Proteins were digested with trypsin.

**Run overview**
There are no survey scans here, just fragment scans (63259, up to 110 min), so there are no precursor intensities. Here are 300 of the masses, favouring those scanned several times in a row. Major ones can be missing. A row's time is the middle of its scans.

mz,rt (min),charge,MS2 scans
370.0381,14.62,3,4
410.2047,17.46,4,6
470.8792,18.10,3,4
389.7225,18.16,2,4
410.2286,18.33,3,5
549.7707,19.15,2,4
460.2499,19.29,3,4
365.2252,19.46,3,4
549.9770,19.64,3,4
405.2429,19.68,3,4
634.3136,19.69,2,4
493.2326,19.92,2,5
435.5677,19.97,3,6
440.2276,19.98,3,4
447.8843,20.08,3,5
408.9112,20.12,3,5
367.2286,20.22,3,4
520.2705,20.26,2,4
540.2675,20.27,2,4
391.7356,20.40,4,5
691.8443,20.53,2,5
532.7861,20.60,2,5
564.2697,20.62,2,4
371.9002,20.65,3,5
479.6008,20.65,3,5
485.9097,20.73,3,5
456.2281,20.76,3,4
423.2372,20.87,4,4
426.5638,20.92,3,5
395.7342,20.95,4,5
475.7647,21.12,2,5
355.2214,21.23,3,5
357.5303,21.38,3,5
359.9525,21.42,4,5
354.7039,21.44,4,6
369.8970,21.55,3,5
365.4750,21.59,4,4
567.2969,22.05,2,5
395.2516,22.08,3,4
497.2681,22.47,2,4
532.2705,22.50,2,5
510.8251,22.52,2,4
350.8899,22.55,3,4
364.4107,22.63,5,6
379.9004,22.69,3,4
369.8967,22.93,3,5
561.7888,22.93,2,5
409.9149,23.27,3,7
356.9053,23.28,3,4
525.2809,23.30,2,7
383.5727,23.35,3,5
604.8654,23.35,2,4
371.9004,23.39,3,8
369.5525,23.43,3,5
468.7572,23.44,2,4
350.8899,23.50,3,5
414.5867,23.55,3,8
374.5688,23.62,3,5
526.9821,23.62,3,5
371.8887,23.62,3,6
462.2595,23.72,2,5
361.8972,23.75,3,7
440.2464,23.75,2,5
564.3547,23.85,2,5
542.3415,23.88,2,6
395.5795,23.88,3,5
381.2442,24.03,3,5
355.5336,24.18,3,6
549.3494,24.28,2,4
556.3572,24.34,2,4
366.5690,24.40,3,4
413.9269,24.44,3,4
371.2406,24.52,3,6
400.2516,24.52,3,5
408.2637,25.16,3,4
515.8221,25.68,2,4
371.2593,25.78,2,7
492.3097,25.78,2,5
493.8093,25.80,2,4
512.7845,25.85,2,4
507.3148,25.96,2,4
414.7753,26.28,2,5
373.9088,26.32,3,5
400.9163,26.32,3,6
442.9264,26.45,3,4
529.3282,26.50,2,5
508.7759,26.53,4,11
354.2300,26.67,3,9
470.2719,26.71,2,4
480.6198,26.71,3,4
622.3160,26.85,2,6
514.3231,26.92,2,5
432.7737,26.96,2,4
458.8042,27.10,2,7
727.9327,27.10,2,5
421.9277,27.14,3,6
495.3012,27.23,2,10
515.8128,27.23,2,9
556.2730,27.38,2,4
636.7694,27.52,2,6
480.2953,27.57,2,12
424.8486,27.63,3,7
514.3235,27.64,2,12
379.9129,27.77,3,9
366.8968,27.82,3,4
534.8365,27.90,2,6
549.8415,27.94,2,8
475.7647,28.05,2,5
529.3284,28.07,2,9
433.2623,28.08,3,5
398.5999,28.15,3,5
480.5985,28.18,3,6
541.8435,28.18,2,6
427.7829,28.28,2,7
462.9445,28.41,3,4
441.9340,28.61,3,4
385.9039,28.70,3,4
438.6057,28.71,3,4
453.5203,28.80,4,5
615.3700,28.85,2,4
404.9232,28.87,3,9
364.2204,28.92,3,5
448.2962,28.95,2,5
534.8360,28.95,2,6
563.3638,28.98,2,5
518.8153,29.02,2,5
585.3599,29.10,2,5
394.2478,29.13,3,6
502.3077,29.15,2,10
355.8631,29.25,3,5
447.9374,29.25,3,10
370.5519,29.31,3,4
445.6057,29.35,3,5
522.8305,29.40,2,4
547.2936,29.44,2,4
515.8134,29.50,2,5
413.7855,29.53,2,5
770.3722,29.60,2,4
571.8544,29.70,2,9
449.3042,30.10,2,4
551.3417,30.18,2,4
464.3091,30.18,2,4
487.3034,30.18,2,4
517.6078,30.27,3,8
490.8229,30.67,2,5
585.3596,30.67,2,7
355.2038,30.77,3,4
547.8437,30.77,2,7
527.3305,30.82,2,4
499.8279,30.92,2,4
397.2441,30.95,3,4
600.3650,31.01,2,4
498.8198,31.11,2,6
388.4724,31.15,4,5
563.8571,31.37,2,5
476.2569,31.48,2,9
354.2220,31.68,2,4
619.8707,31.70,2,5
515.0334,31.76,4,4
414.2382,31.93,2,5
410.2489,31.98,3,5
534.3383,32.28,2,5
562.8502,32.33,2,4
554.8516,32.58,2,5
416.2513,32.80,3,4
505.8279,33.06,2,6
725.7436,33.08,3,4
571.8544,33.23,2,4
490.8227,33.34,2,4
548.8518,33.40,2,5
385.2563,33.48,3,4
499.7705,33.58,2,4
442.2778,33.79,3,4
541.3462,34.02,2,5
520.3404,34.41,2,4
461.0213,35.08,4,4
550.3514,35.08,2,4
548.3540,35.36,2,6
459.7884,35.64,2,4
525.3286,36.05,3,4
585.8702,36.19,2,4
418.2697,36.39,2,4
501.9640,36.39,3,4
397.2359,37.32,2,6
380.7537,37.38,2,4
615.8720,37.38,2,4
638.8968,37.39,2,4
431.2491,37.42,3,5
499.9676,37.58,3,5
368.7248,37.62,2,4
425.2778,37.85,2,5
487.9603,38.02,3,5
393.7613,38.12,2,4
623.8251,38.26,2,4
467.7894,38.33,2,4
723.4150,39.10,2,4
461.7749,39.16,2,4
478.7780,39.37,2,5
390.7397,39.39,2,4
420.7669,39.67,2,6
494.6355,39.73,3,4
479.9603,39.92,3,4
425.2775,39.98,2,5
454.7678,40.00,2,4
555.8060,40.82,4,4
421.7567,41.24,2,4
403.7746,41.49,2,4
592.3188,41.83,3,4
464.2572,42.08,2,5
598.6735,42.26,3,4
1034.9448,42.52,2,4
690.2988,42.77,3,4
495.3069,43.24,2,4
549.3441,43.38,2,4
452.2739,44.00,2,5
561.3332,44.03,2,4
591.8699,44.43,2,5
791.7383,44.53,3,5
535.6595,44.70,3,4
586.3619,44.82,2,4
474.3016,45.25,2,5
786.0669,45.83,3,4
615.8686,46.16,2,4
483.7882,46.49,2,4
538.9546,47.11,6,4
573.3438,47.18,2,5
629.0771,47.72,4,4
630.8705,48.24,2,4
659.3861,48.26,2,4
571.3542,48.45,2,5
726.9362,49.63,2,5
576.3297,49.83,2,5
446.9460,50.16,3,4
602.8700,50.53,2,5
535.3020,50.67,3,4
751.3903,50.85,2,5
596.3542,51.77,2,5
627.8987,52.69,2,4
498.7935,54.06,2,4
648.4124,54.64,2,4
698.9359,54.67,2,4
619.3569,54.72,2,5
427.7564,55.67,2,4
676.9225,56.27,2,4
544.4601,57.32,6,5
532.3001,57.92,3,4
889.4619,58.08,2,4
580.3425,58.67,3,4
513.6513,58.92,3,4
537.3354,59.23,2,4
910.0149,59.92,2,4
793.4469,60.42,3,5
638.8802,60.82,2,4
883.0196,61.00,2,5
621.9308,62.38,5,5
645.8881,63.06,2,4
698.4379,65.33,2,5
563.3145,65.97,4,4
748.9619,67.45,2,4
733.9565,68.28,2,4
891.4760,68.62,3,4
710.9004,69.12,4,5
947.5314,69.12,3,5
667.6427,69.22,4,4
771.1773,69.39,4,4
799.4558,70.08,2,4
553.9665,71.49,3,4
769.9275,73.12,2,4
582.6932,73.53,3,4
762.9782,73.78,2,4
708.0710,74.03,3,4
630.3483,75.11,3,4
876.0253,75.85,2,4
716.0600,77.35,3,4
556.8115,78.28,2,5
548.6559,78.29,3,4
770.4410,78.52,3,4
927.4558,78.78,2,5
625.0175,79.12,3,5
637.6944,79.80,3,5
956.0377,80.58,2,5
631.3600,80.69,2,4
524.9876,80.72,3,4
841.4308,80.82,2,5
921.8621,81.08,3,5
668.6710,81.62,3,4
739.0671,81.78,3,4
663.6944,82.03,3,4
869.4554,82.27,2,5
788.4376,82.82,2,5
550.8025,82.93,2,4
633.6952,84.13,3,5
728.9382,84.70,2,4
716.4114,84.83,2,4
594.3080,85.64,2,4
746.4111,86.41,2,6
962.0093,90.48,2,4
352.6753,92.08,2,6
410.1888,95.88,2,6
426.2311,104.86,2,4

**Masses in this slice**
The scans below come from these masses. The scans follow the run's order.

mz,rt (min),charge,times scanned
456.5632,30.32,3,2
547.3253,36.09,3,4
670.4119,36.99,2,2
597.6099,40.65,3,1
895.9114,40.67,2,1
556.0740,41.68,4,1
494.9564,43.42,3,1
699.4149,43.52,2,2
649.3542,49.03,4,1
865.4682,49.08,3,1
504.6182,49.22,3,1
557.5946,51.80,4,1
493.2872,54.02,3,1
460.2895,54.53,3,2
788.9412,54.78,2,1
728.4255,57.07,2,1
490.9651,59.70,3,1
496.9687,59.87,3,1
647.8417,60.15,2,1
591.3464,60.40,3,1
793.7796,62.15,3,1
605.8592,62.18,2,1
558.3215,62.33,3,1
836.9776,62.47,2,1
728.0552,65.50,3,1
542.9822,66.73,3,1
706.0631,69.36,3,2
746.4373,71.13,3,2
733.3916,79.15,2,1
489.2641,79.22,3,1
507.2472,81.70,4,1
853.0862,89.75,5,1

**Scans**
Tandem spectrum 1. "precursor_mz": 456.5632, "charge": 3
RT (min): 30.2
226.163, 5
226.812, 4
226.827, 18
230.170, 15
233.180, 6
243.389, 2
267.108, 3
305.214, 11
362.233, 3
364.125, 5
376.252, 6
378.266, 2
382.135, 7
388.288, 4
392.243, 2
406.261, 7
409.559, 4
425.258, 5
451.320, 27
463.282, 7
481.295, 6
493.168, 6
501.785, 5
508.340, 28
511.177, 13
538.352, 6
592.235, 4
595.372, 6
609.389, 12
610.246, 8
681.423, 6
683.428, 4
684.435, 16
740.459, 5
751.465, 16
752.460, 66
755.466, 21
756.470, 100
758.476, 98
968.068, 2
Ions assigned: {"y_1": 451.320, "y_1 2+": 226.163, "y_2": 508.340, "y_3": 595.372, "b_3": 382.135, "b_4": 511.177, "b_5": 610.246, "b_3-H2O": 364.125, "b_4-H2O": 493.168, "b_5-H2O": 592.235, "whole tag": 305.214}
Best candidate: EDHEVYSGK(+304.21), 0.99

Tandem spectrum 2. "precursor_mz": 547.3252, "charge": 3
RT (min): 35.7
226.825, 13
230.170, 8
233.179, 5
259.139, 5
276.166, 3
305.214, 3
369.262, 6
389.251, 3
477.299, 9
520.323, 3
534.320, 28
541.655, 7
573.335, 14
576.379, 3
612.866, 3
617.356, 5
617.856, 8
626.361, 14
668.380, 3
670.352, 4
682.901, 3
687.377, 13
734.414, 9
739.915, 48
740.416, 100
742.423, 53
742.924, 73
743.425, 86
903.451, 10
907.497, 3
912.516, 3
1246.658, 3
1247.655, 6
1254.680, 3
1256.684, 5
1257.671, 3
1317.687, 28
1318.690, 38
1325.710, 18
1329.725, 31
Ions assigned: {"y_2": 276.166, "y_3": 389.251, "y_5": 573.335, "y_6": 687.377, "y_8": 903.451, "b_1 2+": 369.262, "b_3 2+": 477.299, "b_4 2+": 534.320, "b_6 2+": 626.361, "b_7 2+": 682.901, "y_2-NH3": 259.139, "y_6-NH3": 670.352, "b_6-H2O 2+": 617.356, "whole tag": 305.214}
Best candidate: (+304.21)-K(+304.21)SENPSITR, 0.99

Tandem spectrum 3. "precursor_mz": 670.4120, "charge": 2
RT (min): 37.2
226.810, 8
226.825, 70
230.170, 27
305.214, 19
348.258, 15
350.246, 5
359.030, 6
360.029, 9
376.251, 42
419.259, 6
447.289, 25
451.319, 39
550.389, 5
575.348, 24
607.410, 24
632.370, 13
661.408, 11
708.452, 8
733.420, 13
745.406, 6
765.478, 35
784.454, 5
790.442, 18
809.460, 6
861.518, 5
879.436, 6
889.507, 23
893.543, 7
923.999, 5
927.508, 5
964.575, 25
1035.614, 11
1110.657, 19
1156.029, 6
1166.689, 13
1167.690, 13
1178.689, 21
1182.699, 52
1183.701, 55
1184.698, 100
Ions assigned: {"y_1": 451.319, "y_2": 550.389, "y_3": 607.410, "y_4": 708.452, "y_5": 765.478, "y_6": 893.543, "y_7": 964.575, "b_1": 376.251, "b_2": 447.289, "b_3": 575.348, "b_4": 632.370, "b_5": 733.420, "b_6": 790.442, "b_7": 889.507, "a_1": 348.258, "parent-H2O 2+": 661.408, "whole tag": 305.214}
Best candidate: (+304.21)-AAQGTGVK(+304.21), 0.99

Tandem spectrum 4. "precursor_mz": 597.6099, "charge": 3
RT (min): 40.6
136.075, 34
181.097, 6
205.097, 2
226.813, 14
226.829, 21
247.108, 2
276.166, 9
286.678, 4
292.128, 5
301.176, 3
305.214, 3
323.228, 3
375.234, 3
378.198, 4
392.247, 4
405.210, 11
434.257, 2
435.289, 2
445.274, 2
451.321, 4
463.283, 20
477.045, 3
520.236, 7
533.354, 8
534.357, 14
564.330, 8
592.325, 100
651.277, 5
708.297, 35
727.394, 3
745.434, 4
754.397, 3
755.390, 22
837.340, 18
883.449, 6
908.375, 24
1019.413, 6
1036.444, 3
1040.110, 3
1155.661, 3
Ions assigned: {"y_2": 276.166, "y_3": 405.210, "y_4": 520.236, "y_5": 651.277, "y_6": 708.297, "y_7": 837.340, "y_8": 908.375, "y_9": 1036.444, "b_1": 392.247, "b_2": 463.283, "b_3": 592.325, "b_4": 755.390, "b_5": 883.449, "y_9-NH3": 1019.413, "b_2-H2O": 445.274, "a_2": 435.289, "a_3": 564.330, "a_4": 727.394, "internal YQ": 292.128, "imm(Y)": 136.075, "whole tag": 305.214}
Best candidate: (+304.21)-SAEYQAEGMDETR, 0.99

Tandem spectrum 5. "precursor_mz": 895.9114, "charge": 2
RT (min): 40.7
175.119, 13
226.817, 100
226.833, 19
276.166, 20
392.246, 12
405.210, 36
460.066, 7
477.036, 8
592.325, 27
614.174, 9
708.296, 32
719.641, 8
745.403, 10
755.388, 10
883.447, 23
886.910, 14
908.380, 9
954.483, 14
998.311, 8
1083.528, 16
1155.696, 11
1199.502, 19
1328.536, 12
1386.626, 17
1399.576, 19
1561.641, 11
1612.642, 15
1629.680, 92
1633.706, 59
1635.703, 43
Same neutral mass as scan 4, in a different charge state and at about the same time. The peaks in common include scan 4's b_1, b_3, b_4, b_5, y_2, y_3, y_6 and y_8.
Ions assigned: {"y_1": 175.119, "y_2": 276.166, "y_3": 405.210, "y_6": 708.296, "y_8": 908.380, "y_10": 1199.502, "y_11": 1328.536, "y_12": 1399.576, "b_1": 392.246, "b_3": 592.325, "b_4": 755.388, "b_5": 883.447, "b_6": 954.483, "b_7": 1083.528, "b_10": 1386.626, "parent-H2O 2+": 886.910}
Best candidate: (+304.21)-SAEYQAEGMDETR, 0.99

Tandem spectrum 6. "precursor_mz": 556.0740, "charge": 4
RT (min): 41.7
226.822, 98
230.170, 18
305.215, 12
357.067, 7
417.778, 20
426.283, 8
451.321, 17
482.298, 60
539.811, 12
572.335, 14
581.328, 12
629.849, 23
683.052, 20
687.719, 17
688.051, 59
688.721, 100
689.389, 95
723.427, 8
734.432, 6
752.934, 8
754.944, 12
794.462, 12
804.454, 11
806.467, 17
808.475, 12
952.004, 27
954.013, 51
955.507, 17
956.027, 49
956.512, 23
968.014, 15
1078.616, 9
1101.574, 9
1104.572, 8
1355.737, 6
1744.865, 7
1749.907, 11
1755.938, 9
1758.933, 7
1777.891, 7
Ions assigned: {"y_4 2+": 417.778, "y_5 2+": 482.298, "y_6": 1078.616, "y_6 2+": 539.811, "b_2 2+": 426.283, "b_4 2+": 572.335, "b_5 2+": 629.849, "b_9 3+": 683.052, "whole tag": 305.215}
Best candidate: (+304.21)-NK(+304.21)YEDEINK(+304.21)R, 0.85

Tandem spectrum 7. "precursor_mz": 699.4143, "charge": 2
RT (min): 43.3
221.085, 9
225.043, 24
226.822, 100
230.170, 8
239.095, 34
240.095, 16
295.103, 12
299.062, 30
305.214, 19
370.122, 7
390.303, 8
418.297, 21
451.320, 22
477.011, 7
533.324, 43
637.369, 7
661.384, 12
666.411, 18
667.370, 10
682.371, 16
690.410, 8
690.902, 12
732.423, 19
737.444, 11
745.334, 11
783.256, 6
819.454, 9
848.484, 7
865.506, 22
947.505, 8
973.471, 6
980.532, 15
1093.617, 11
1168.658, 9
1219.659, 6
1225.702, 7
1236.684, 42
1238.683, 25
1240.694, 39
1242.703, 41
Ions assigned: {"y_1": 451.320, "y_3": 666.411, "y_4": 737.444, "y_5": 865.506, "y_6": 980.532, "b_1": 418.297, "b_2": 533.324, "b_3": 661.384, "b_4": 732.423, "b_5": 819.454, "b_6": 947.505, "y_5-NH3": 848.484, "a_1": 390.303, "parent-H2O 2+": 690.410, "parent-NH3 2+": 690.902, "whole tag": 305.214}
Best candidate: (+304.21)-LDQASQK(+304.21), 0.99

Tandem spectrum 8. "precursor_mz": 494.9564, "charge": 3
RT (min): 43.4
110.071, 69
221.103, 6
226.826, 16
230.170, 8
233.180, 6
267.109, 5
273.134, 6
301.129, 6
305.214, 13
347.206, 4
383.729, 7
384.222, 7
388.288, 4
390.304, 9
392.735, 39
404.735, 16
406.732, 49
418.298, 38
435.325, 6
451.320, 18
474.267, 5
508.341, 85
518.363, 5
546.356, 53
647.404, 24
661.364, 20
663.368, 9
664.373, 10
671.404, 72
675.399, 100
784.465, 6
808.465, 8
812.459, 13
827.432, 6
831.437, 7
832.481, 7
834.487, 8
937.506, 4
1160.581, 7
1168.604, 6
Ions assigned: {"y_1": 451.320, "y_2": 508.341, "y_3": 671.404, "y_4": 808.465, "y_4 2+": 404.735, "y_5": 937.506, "b_1": 418.298, "b_2": 546.356, "b_3": 675.399, "b_4": 812.459, "b_4 2+": 406.732, "a_1": 390.304, "a_2": 518.363, "a_3": 647.404, "a_4": 784.465, "internal EH": 267.109, "internal HY-CO": 273.134, "internal HY": 301.129, "imm(H)": 110.071, "whole tag": 305.214}
Best candidate: (+304.21)-LQEHYGK(+304.21), 0.99

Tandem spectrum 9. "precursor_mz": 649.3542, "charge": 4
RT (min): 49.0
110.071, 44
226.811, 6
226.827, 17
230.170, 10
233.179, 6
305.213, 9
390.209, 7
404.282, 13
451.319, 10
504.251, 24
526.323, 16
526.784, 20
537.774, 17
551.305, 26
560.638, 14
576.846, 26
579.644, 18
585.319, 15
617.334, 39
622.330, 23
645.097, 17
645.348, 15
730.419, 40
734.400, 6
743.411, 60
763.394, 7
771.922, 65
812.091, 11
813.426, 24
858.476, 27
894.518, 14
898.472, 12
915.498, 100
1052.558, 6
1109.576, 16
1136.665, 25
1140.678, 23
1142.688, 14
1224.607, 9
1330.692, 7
Ions assigned: {"y_3": 390.209, "y_4": 504.251, "y_5": 617.334, "y_6": 730.419, "y_7": 858.476, "y_8": 915.498, "y_9": 1052.558, "y_9 2+": 526.784, "y_10": 1109.576, "y_11": 1224.607, "b_4 2+": 526.323, "b_5 2+": 576.846, "b_8 2+": 743.411, "b_9 2+": 771.922, "b_10 3+": 560.638, "b_11 3+": 579.644, "b_12 3+": 622.330, "y_8-NH3": 898.472, "b_8-H2O 2+": 734.400, "parent-NH3 4+": 645.097, "imm(H)": 110.071, "whole tag": 305.213, "parent-NH3 4+ M+1": 645.348}
Best candidate: (+304.21)-QK(+304.21)GETFADGHGQLLNTNR, 0.99

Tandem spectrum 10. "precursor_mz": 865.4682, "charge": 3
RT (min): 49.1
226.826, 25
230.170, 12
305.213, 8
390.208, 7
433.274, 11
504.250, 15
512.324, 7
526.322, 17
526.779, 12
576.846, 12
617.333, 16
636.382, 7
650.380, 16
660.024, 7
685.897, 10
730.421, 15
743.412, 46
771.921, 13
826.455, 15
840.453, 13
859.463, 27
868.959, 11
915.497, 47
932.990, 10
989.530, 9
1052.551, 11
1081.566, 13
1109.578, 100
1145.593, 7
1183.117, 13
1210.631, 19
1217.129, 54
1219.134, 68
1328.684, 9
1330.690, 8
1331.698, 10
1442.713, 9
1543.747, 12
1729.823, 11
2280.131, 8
Same neutral mass as scan 9, in a different charge state and at about the same time. The peaks in common include scan 9's y_3, y_4, y_5, y_6, y_8, y_9, y_9 2+ and y_10.
Ions assigned: {"y_3": 390.208, "y_4": 504.250, "y_5": 617.333, "y_6": 730.421, "y_8": 915.497, "y_9": 1052.551, "y_9 2+": 526.779, "y_10": 1109.578, "y_13": 1442.713, "y_14": 1543.747, "y_16": 1729.823, "y_17 2+": 1081.566, "b_1": 433.274, "b_4 2+": 526.322, "b_5 2+": 576.846, "b_6 2+": 650.380, "b_7 2+": 685.897, "b_8 2+": 743.412, "b_9 2+": 771.921, "b_10 2+": 840.453, "b_11 2+": 868.959, "b_12 2+": 932.990, "b_13 2+": 989.530, "b_17 2+": 1210.631, "parent-H2O 3+": 859.463, "whole tag": 305.213}
Best candidate: (+304.21)-QK(+304.21)GETFADGHGQLLNTNR, 0.99

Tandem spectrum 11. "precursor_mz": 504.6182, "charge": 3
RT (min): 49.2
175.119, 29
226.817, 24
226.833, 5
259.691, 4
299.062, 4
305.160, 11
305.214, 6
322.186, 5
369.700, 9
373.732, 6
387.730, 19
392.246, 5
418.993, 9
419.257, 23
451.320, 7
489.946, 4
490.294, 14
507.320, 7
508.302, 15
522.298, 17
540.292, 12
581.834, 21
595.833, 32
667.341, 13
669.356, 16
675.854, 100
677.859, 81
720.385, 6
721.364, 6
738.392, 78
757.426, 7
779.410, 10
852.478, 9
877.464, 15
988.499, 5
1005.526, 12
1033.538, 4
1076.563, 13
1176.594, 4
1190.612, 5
Ions assigned: {"y_1": 175.119, "y_2": 322.186, "y_4": 540.292, "y_6": 738.392, "y_6 2+": 369.700, "b_1": 419.257, "b_2": 490.294, "b_4 2+": 387.730, "b_7 2+": 522.298, "b_8 2+": 595.833, "y_2-NH3": 305.160, "y_6-H2O": 720.385, "y_6-NH3": 721.364, "y_7-NH3": 877.464, "y_8-NH3": 1005.526, "y_9-NH3": 1076.563, "b_4-NH3": 757.426, "whole tag": 305.214}
Best candidate: (+304.21)-NAQRPTAFFR, 0.99

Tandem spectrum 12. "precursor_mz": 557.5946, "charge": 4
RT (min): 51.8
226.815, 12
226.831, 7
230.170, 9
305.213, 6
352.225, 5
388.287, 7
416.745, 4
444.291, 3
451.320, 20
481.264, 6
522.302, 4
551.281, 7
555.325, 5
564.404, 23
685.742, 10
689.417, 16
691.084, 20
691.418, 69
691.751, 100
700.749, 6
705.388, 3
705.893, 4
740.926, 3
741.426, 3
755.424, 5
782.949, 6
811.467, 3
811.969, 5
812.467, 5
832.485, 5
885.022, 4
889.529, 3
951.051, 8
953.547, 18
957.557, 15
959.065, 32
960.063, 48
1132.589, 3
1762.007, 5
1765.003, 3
Ions assigned: {"y_1": 451.320, "y_2": 564.404, "b_3 2+": 352.225, "b_4": 832.485, "b_4 2+": 416.745, "b_5 2+": 481.264, "b_7": 1132.589, "b_8 2+": 782.949, "b_8 3+": 522.302, "b_9 3+": 555.325, "whole tag": 305.213}
Best candidate: (+304.21)-RLEEEGNK(+304.21)VLK(+304.21), 0.99

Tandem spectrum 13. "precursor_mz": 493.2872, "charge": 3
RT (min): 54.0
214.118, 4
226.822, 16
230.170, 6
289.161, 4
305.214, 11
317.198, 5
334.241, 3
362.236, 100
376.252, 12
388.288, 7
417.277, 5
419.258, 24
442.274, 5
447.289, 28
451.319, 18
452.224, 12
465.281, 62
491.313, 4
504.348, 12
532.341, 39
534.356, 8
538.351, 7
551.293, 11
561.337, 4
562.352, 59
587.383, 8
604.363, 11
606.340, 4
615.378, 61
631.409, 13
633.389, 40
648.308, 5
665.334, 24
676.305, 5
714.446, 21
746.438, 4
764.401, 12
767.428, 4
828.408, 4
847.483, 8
Ions assigned: {"y_2": 289.161, "y_3": 452.224, "y_4": 551.293, "y_5": 665.334, "y_6": 764.401, "b_1": 376.252, "b_2": 447.289, "b_4": 615.378, "b_5": 714.446, "y_5-NH3": 648.308, "a_4": 587.383, "whole tag": 305.214}
Best candidate: (+304.21)-AAPAVVNVYNR, 0.99

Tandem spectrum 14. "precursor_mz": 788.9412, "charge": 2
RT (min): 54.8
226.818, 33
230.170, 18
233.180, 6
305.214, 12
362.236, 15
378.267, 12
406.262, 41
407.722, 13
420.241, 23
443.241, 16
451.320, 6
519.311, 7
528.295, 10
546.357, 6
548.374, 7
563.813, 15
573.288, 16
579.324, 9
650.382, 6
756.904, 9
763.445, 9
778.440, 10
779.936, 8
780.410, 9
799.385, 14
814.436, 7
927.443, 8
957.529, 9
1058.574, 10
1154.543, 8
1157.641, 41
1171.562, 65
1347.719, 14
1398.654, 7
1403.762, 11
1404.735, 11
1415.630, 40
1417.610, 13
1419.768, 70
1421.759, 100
Ions assigned: {"y_5": 579.324, "y_7": 763.445, "y_9": 957.529, "y_10": 1058.574, "y_11": 1157.641, "b_1": 420.241, "b_2": 519.311, "b_5": 814.436, "b_6 2+": 443.241, "b_8 2+": 528.295, "b_9 2+": 563.813, "parent-H2O 2+": 779.936, "whole tag": 305.214}
Best candidate: (+304.21)-DVTGHAIGAYIR, 0.99
Looks chimeric with: (+304.21)-TPFGAPEFHNR/2 at m/z 788.91, with y_4 573.288, b_3 650.382, b_5 778.440, y_6 799.385, y_8 927.443, y_10 1171.562

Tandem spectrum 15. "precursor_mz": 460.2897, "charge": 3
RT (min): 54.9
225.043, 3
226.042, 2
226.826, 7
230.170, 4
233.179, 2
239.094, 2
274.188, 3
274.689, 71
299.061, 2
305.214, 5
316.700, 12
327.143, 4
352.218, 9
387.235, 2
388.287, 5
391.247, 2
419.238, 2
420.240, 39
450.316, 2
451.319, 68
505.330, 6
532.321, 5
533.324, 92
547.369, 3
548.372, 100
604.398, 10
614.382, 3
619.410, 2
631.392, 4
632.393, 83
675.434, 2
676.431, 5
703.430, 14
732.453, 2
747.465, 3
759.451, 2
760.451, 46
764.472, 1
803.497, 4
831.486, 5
Ions assigned: {"y_1": 451.319, "y_2": 548.372, "y_2 2+": 274.689, "y_3": 619.410, "y_4": 676.431, "y_5": 747.465, "b_1": 420.240, "b_2": 533.324, "b_3": 632.393, "b_4": 703.430, "b_5": 760.451, "b_6": 831.486, "b_3-H2O": 614.382, "a_2": 505.330, "a_3": 604.398, "a_4": 675.434, "a_5": 732.453, "a_6": 803.497, "whole tag": 305.214}
Best candidate: (+304.21)-DLVAGAPK(+304.21), 0.99

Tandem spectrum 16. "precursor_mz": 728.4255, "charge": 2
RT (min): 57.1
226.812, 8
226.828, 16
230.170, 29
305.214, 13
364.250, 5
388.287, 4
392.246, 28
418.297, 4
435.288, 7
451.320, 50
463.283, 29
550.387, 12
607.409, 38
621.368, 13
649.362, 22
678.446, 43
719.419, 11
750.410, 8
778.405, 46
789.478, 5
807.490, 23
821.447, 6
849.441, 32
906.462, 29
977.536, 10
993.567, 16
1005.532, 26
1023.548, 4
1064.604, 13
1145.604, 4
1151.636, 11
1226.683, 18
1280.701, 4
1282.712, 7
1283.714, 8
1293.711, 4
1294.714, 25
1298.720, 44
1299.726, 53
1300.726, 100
Ions assigned: {"y_1": 451.320, "y_2": 550.387, "y_3": 607.409, "y_4": 678.446, "y_5": 807.490, "y_6": 993.567, "y_7": 1064.604, "b_1": 392.246, "b_2": 463.283, "b_3": 649.362, "b_4": 778.405, "b_5": 849.441, "b_6": 906.462, "b_7": 1005.532, "y_5-H2O": 789.478, "a_1": 364.250, "a_2": 435.288, "a_3": 621.368, "a_4": 750.410, "a_5": 821.447, "a_7": 977.536, "parent-H2O 2+": 719.419, "whole tag": 305.214}
Best candidate: (+304.21)-SAWEAGVK(+304.21), 0.99

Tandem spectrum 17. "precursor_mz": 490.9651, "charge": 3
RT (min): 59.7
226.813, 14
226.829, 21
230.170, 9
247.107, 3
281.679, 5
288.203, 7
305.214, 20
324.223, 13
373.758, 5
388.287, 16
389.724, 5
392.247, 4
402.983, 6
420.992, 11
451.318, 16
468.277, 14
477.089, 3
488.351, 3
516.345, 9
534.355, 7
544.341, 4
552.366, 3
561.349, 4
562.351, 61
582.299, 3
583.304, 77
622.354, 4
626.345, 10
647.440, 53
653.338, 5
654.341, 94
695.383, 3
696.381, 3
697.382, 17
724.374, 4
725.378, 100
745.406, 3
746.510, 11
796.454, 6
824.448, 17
Ions assigned: {"y_1": 451.318, "y_2": 534.355, "y_3": 647.440, "y_3 2+": 324.223, "y_4": 746.510, "y_4 2+": 373.758, "b_1": 468.277, "b_2": 583.304, "b_3": 654.341, "b_4": 725.378, "b_5": 824.448, "y_2-H2O": 516.345, "a_3": 626.345, "a_4": 697.382, "a_5": 796.454, "whole tag": 305.214}
Best candidate: (+304.21)-YDAAVIT(-18.01)K(+304.21), 0.90

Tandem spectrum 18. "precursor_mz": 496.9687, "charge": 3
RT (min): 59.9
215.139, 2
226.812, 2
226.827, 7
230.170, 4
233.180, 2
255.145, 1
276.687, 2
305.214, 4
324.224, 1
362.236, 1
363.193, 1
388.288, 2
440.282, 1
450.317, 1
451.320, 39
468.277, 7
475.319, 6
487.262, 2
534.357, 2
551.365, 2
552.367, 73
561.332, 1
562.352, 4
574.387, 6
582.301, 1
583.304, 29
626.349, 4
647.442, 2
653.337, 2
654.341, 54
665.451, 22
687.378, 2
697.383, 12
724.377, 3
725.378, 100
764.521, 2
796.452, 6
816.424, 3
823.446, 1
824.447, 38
Against scan 17, this peptide measures about 18.01 Da heavier. Recurring here: scan 17's b_1, b_2, b_3, b_4, b_5 and y_1. Moved by the same mass: scan 17's y_2 to 552.367, y_3 to 665.451, y_4 to 764.521.
Ions assigned: {"y_1": 451.320, "y_2": 552.367, "y_2 2+": 276.687, "y_3": 665.451, "y_4": 764.521, "b_1": 468.277, "b_2": 583.304, "b_3": 654.341, "b_4": 725.378, "b_5": 824.447, "y_2-H2O": 534.357, "y_3-H2O": 647.442, "y_3-H2O 2+": 324.224, "a_1": 440.282, "a_3": 626.349, "a_4": 697.383, "a_5": 796.452, "internal IT": 215.139, "whole tag": 305.214}
Best candidate: (+304.21)-YDAAVITK(+304.21), 0.99
Looks chimeric with: (+304.21)-GIVVESIQSPR/3 at m/z 496.96, with b_2 475.319, y_4 487.262, b_3 574.387, y_6 687.378, y_7 816.424

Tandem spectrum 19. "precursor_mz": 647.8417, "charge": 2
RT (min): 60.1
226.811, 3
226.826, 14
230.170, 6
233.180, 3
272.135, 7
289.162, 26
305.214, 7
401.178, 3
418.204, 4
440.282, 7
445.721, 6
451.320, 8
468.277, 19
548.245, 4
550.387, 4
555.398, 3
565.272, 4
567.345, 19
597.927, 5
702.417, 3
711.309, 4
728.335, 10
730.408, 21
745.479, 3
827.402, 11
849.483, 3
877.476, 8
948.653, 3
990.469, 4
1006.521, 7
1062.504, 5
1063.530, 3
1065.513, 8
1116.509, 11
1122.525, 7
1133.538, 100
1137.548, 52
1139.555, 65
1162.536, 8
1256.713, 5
Ions assigned: {"y_3": 289.162, "y_4": 418.204, "y_5": 565.272, "y_6": 728.335, "y_7": 827.402, "b_1": 468.277, "b_2": 567.345, "b_3": 730.408, "b_4": 877.476, "b_5": 1006.521, "b_6": 1063.530, "y_3-NH3": 272.135, "y_4-NH3": 401.178, "y_5-NH3": 548.245, "y_6-NH3": 711.309, "a_1": 440.282, "a_3": 702.417, "a_4": 849.483, "whole tag": 305.214}
Best candidate: (+304.21)-YVYFEGGR, 0.99

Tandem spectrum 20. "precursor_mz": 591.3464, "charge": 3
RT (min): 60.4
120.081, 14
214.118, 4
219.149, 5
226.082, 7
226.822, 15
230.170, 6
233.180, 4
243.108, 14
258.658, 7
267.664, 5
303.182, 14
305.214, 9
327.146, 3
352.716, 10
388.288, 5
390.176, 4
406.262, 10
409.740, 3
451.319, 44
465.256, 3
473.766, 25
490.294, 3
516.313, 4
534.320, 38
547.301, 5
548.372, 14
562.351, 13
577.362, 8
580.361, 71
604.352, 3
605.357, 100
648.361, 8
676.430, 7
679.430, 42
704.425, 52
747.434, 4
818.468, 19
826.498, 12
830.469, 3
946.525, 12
Ions assigned: {"y_1": 451.319, "y_2": 580.361, "y_3": 679.430, "y_4": 826.498, "b_1": 406.262, "b_2": 534.320, "b_3": 605.357, "b_4": 704.425, "b_5": 818.468, "b_6": 946.525, "y_2-H2O": 562.351, "b_2-H2O": 516.313, "a_3": 577.362, "a_4": 676.430, "internal VN": 214.118, "internal NQ": 243.108, "internal NQF": 390.176, "imm(F)": 120.081, "whole tag": 305.214}
Best candidate: (+304.21)-TQAVNQFVEK(+304.21), 0.99

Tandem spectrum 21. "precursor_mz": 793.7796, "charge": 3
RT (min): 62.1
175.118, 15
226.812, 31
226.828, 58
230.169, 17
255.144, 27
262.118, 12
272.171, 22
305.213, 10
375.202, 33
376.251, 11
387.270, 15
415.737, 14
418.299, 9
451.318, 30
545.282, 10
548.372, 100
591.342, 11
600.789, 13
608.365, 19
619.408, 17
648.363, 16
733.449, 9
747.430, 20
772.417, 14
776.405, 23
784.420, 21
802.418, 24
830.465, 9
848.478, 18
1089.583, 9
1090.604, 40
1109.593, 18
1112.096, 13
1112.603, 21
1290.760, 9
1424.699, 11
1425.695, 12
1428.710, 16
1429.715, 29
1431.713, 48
Ions assigned: {"y_1": 175.118, "y_9": 1290.760, "b_1": 418.299, "b_7": 1089.583, "b_7 2+": 545.282, "b_11": 1431.713, "whole tag": 305.213}
Best candidate: (+304.21)-INDTFGHAVGDEVIK(+304.21)R, 0.90

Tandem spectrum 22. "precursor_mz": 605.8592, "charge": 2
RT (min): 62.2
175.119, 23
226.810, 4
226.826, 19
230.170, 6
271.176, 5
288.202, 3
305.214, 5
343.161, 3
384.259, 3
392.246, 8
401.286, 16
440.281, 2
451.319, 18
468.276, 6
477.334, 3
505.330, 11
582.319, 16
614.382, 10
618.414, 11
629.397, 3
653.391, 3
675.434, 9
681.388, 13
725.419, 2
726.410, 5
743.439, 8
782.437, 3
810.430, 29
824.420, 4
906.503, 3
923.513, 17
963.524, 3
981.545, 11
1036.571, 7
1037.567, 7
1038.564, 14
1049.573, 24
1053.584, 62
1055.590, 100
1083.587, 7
Ions assigned: {"y_1": 175.119, "y_2": 288.202, "y_3": 401.286, "y_5": 629.397, "y_6": 743.439, "b_1": 468.276, "b_2": 582.319, "b_3": 681.388, "b_4": 810.430, "b_5": 923.513, "y_2-NH3": 271.176, "y_3-NH3": 384.259, "y_6-NH3": 726.410, "a_1": 440.281, "a_3": 653.391, "a_4": 782.437, "internal NVE": 343.161, "whole tag": 305.214}
Best candidate: (+304.21)-YNVELIR, 0.99

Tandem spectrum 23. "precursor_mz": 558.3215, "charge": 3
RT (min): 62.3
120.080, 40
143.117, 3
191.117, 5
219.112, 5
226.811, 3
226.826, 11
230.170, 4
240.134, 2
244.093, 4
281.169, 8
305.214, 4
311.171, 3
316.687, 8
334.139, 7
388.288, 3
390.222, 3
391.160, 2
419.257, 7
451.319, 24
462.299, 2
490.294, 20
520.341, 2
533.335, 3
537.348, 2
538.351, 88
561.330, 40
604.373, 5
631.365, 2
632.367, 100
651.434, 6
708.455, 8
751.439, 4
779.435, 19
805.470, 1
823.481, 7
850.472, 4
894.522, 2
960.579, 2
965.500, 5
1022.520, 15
Ions assigned: {"y_1": 451.319, "y_2": 538.351, "y_3": 651.434, "y_4": 708.455, "y_5": 823.481, "y_6": 894.522, "b_1": 419.257, "b_2": 490.294, "b_3": 561.330, "b_4": 632.367, "b_5": 779.435, "b_6": 850.472, "b_7": 965.500, "b_8": 1022.520, "y_2-H2O": 520.341, "y_5-H2O": 805.470, "a_2": 462.299, "a_3": 533.335, "a_4": 604.373, "a_5": 751.439, "internal AF-CO": 191.117, "internal AF": 219.112, "internal ADG": 244.093, "internal FAD": 334.139, "internal FADG": 391.160, "imm(F)": 120.080, "whole tag": 305.214}
Best candidate: (+304.21)-NAAAFADGISK(+304.21), 0.99

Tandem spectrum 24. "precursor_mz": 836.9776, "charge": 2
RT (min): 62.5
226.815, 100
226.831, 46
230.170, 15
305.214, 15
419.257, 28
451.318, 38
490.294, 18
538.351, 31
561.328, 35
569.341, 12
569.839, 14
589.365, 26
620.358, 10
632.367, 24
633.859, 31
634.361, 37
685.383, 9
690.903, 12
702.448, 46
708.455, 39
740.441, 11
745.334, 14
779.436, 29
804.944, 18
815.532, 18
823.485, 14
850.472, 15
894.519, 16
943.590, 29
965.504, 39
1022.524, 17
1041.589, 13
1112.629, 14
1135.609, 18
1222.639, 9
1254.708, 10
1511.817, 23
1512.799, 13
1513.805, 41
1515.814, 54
The same neutral mass as scan 23, in a different charge state and at about the same time. The peaks in common include scan 23's b_6, b_7, b_8, y_1, y_2, y_4, y_5 and y_6.
Ions assigned: {"y_1": 451.318, "y_2": 538.351, "y_4": 708.455, "y_5": 823.485, "y_6": 894.519, "y_7": 1041.589, "y_8": 1112.629, "y_10": 1254.708, "b_1": 419.257, "b_2": 490.294, "b_3": 561.328, "b_4": 632.367, "b_5": 779.436, "b_6": 850.472, "b_7": 965.504, "b_8": 1022.524, "b_9": 1135.609, "b_10": 1222.639, "whole tag": 305.214}
Best candidate: (+304.21)-NAAAFADGISK(+304.21), 0.99

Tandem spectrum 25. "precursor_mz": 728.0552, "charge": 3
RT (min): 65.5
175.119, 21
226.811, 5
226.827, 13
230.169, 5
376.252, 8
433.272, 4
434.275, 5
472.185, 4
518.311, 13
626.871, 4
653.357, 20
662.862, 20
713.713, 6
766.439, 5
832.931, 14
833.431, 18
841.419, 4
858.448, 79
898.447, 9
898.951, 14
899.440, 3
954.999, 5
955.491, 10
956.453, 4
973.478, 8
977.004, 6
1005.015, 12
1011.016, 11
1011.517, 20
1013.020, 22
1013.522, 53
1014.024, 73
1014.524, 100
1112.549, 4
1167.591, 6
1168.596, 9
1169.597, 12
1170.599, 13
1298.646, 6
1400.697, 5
Ions assigned: {"y_1": 175.119, "y_4": 518.311, "y_7": 858.448, "y_8": 973.478, "b_1": 376.252, "b_3": 653.357, "b_4": 766.439, "b_9 2+": 662.862, "b_12 2+": 832.931, "b_13 2+": 898.447, "b_14 2+": 954.999, "y_7-NH3": 841.419, "y_8-NH3": 956.453, "y_9-NH3": 1112.549, "y_11-NH3": 1298.646, "internal PNEM": 472.185, "b_12 2+ M+1": 833.431, "b_13 2+ M+1": 898.951}
Best candidate: (+304.21)-AYNLTSVRDPNEMLVR, 0.99

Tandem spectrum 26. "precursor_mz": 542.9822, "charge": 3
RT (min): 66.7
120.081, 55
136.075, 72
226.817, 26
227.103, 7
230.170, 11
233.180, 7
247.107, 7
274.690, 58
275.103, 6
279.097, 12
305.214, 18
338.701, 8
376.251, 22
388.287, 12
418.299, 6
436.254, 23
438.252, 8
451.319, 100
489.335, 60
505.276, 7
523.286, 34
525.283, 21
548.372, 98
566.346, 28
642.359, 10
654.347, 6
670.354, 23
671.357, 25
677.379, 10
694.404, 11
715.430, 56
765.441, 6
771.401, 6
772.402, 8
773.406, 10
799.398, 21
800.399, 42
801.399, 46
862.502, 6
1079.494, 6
Ions assigned: {"y_1": 451.319, "y_2": 566.346, "y_3": 694.404, "y_4": 765.441, "b_1": 376.251, "b_2": 489.335, "b_4": 715.430, "b_5": 862.502, "y_3-NH3": 677.379, "y_3-H2O 2+": 338.701, "imm(F)": 120.081, "whole tag": 305.214}
Best candidate: (+304.21)-ALPEFAQDK(+304.21), 0.99

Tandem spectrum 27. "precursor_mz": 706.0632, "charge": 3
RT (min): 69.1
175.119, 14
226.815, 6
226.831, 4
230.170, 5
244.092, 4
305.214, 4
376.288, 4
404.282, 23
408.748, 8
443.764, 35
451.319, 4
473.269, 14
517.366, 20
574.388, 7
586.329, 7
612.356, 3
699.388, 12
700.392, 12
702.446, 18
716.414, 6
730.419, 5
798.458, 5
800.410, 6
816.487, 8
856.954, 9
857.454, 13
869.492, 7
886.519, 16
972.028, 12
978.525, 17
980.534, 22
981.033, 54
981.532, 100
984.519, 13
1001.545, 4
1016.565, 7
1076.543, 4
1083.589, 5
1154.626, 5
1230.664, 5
Ions assigned: {"y_1": 175.119, "y_6": 716.414, "y_8": 886.519, "y_8 2+": 443.764, "y_9": 1001.545, "y_11 2+": 586.329, "y_15 2+": 800.410, "y_16 2+": 856.954, "b_1": 404.282, "b_2": 517.366, "b_3": 574.388, "b_4": 702.446, "b_5": 816.487, "b_7": 1016.565, "b_9": 1230.664, "y_5-NH3": 612.356, "y_6-NH3": 699.388, "y_7-NH3": 798.458, "y_8-NH3": 869.492, "y_9-NH3": 984.519, "y_10-NH3": 1083.589, "y_11-NH3": 1154.626, "a_1": 376.288, "parent-NH3 3+": 700.392, "internal NE": 244.092, "whole tag": 305.214, "y_16 2+ M+1": 857.454}
Best candidate: (+304.21)-VIGQNEAVDAVSNAIRR, 0.99

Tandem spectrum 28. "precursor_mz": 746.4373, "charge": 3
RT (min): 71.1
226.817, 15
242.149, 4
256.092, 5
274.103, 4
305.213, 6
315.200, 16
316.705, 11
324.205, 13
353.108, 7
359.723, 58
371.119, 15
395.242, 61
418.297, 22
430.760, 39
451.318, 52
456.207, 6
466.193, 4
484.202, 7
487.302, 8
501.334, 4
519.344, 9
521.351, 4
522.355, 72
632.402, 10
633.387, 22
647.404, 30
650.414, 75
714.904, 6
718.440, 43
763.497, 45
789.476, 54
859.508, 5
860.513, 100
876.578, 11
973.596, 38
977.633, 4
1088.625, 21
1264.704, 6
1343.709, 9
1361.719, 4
Ions assigned: {"y_1": 451.318, "y_2": 522.355, "y_3": 650.414, "y_4": 763.497, "y_5": 876.578, "y_6": 977.633, "y_9": 1264.704, "b_1": 418.297, "b_2": 519.344, "b_3": 647.404, "b_4": 718.440, "b_5": 789.476, "b_6": 860.513, "b_7": 973.596, "b_8": 1088.625, "b_11": 1361.719, "y_3-H2O": 632.402, "y_3-NH3": 633.387, "b_2-H2O": 501.334, "b_11-H2O": 1343.709, "internal IQ": 242.149, "internal N(+0.98)GT-H2O": 256.092, "internal N(+0.98)GT": 274.103, "whole tag": 305.213}
Best candidate: (+304.21)-ITQAAAIDN(+0.98)GTLIQAK(+304.21), 0.95

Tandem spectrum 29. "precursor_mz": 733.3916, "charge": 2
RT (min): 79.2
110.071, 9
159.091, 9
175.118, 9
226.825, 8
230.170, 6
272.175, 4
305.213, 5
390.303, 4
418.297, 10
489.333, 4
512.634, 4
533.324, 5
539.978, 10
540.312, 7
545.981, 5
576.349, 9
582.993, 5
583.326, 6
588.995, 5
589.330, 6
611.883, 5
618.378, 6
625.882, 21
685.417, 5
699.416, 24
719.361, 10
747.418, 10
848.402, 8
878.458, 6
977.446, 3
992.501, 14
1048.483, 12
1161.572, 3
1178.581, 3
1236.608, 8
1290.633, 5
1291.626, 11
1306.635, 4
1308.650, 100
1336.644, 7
Ions assigned: {"y_1": 175.118, "y_5": 719.361, "y_6": 848.402, "y_7": 977.446, "y_8": 1048.483, "b_1": 418.297, "b_2": 489.333, "b_3": 618.378, "b_4": 747.418, "b_5": 878.458, "b_6": 992.501, "b_7": 1178.581, "a_1": 390.303, "imm(W)": 159.091, "whole tag": 305.213}
Best candidate: (+304.21)-LAEEMNWIR, 0.99

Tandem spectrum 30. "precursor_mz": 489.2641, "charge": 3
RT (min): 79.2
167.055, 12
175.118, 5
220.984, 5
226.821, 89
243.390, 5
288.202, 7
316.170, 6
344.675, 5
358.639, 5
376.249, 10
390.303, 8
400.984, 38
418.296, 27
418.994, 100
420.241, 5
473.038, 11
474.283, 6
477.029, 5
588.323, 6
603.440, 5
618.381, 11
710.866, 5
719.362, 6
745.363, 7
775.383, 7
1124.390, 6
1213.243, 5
The same neutral mass as scan 29, in a different charge state and at about the same time. Recurring here: that scan's b_1, b_3, y_1 and y_5.
Ions assigned: {"y_1": 175.118, "y_2": 288.202, "y_3": 474.283, "y_4": 588.323, "y_5": 719.362, "b_1": 418.296, "b_3": 618.381, "a_1": 390.303}
Best candidate: (+304.21)-LAEEMNWIR, 0.99

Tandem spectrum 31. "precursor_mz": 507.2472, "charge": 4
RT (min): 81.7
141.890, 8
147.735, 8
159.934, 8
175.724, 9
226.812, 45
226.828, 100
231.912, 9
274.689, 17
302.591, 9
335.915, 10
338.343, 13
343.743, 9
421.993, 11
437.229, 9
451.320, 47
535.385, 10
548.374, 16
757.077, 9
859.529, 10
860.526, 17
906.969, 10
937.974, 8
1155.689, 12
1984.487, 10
Ions assigned: no assignments
Best candidate: unassigned

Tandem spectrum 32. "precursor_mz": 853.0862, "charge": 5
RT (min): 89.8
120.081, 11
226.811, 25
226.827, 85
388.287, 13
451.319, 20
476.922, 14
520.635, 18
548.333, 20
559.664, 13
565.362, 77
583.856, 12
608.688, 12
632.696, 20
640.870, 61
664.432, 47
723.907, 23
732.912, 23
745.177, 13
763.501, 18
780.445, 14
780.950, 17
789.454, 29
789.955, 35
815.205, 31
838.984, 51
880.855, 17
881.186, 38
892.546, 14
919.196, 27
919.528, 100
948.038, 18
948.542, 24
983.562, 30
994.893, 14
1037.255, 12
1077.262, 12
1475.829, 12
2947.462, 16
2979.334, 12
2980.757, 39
Ions assigned: {"y_1": 451.319, "y_2": 565.362, "y_3": 664.432, "y_4": 763.501, "y_5": 892.546, "b_6 2+": 640.870, "b_8 2+": 732.912, "b_9 2+": 789.454, "b_10 2+": 838.984, "b_12 2+": 948.038, "b_13 2+": 983.562, "b_16 3+": 880.855, "b_17 3+": 919.196, "b_20 3+": 1037.255, "y_2-NH3": 548.333, "b_8-H2O 2+": 723.907, "b_9-H2O 2+": 780.445, "b_9-NH3 2+": 780.950, "imm(F)": 120.081, "b_9 2+ M+1": 789.955, "b_16 3+ M+1": 881.186, "b_12 2+ M+1": 948.542}
Best candidate: (+304.21)-EAVEK(+304.21)DPSIVFAAIEK(+304.21)DPEQFIEVVNK(+304.21), 0.98

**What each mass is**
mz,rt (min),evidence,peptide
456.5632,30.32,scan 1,EDHEVYSGK(+304.21)
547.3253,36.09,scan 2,(+304.21)-K(+304.21)SENPSITR
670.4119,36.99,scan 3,(+304.21)-AAQGTGVK(+304.21)
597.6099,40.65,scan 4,(+304.21)-SAEYQAEGMDETR
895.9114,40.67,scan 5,(+304.21)-SAEYQAEGMDETR
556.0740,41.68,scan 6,(+304.21)-NK(+304.21)YEDEINK(+304.21)R
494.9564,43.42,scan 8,(+304.21)-LQEHYGK(+304.21)
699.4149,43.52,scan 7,(+304.21)-LDQASQK(+304.21)
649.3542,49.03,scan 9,(+304.21)-QK(+304.21)GETFADGHGQLLNTNR
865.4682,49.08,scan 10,(+304.21)-QK(+304.21)GETFADGHGQLLNTNR
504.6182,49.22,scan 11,(+304.21)-NAQRPTAFFR
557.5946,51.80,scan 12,(+304.21)-RLEEEGNK(+304.21)VLK(+304.21)
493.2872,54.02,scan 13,(+304.21)-AAPAVVNVYNR
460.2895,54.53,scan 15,(+304.21)-DLVAGAPK(+304.21)
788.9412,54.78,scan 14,(+304.21)-DVTGHAIGAYIR
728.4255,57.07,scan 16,(+304.21)-SAWEAGVK(+304.21)
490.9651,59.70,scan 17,(+304.21)-YDAAVIT(-18.01)K(+304.21)
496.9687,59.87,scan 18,(+304.21)-YDAAVITK(+304.21)
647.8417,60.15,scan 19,(+304.21)-YVYFEGGR
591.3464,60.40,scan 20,(+304.21)-TQAVNQFVEK(+304.21)
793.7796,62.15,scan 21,(+304.21)-INDTFGHAVGDEVIK(+304.21)R
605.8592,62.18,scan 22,(+304.21)-YNVELIR
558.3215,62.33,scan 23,(+304.21)-NAAAFADGISK(+304.21)
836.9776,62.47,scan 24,(+304.21)-NAAAFADGISK(+304.21)
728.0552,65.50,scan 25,(+304.21)-AYNLTSVRDPNEMLVR
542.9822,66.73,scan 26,(+304.21)-ALPEFAQDK(+304.21)
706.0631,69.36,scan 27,(+304.21)-VIGQNEAVDAVSNAIRR
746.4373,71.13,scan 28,(+304.21)-ITQAAAIDN(+0.98)GTLIQAK(+304.21)
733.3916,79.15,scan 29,(+304.21)-LAEEMNWIR
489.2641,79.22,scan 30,(+304.21)-LAEEMNWIR
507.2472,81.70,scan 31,unassigned
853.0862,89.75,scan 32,(+304.21)-EAVEK(+304.21)DPSIVFAAIEK(+304.21)DPEQFIEVVNK(+304.21)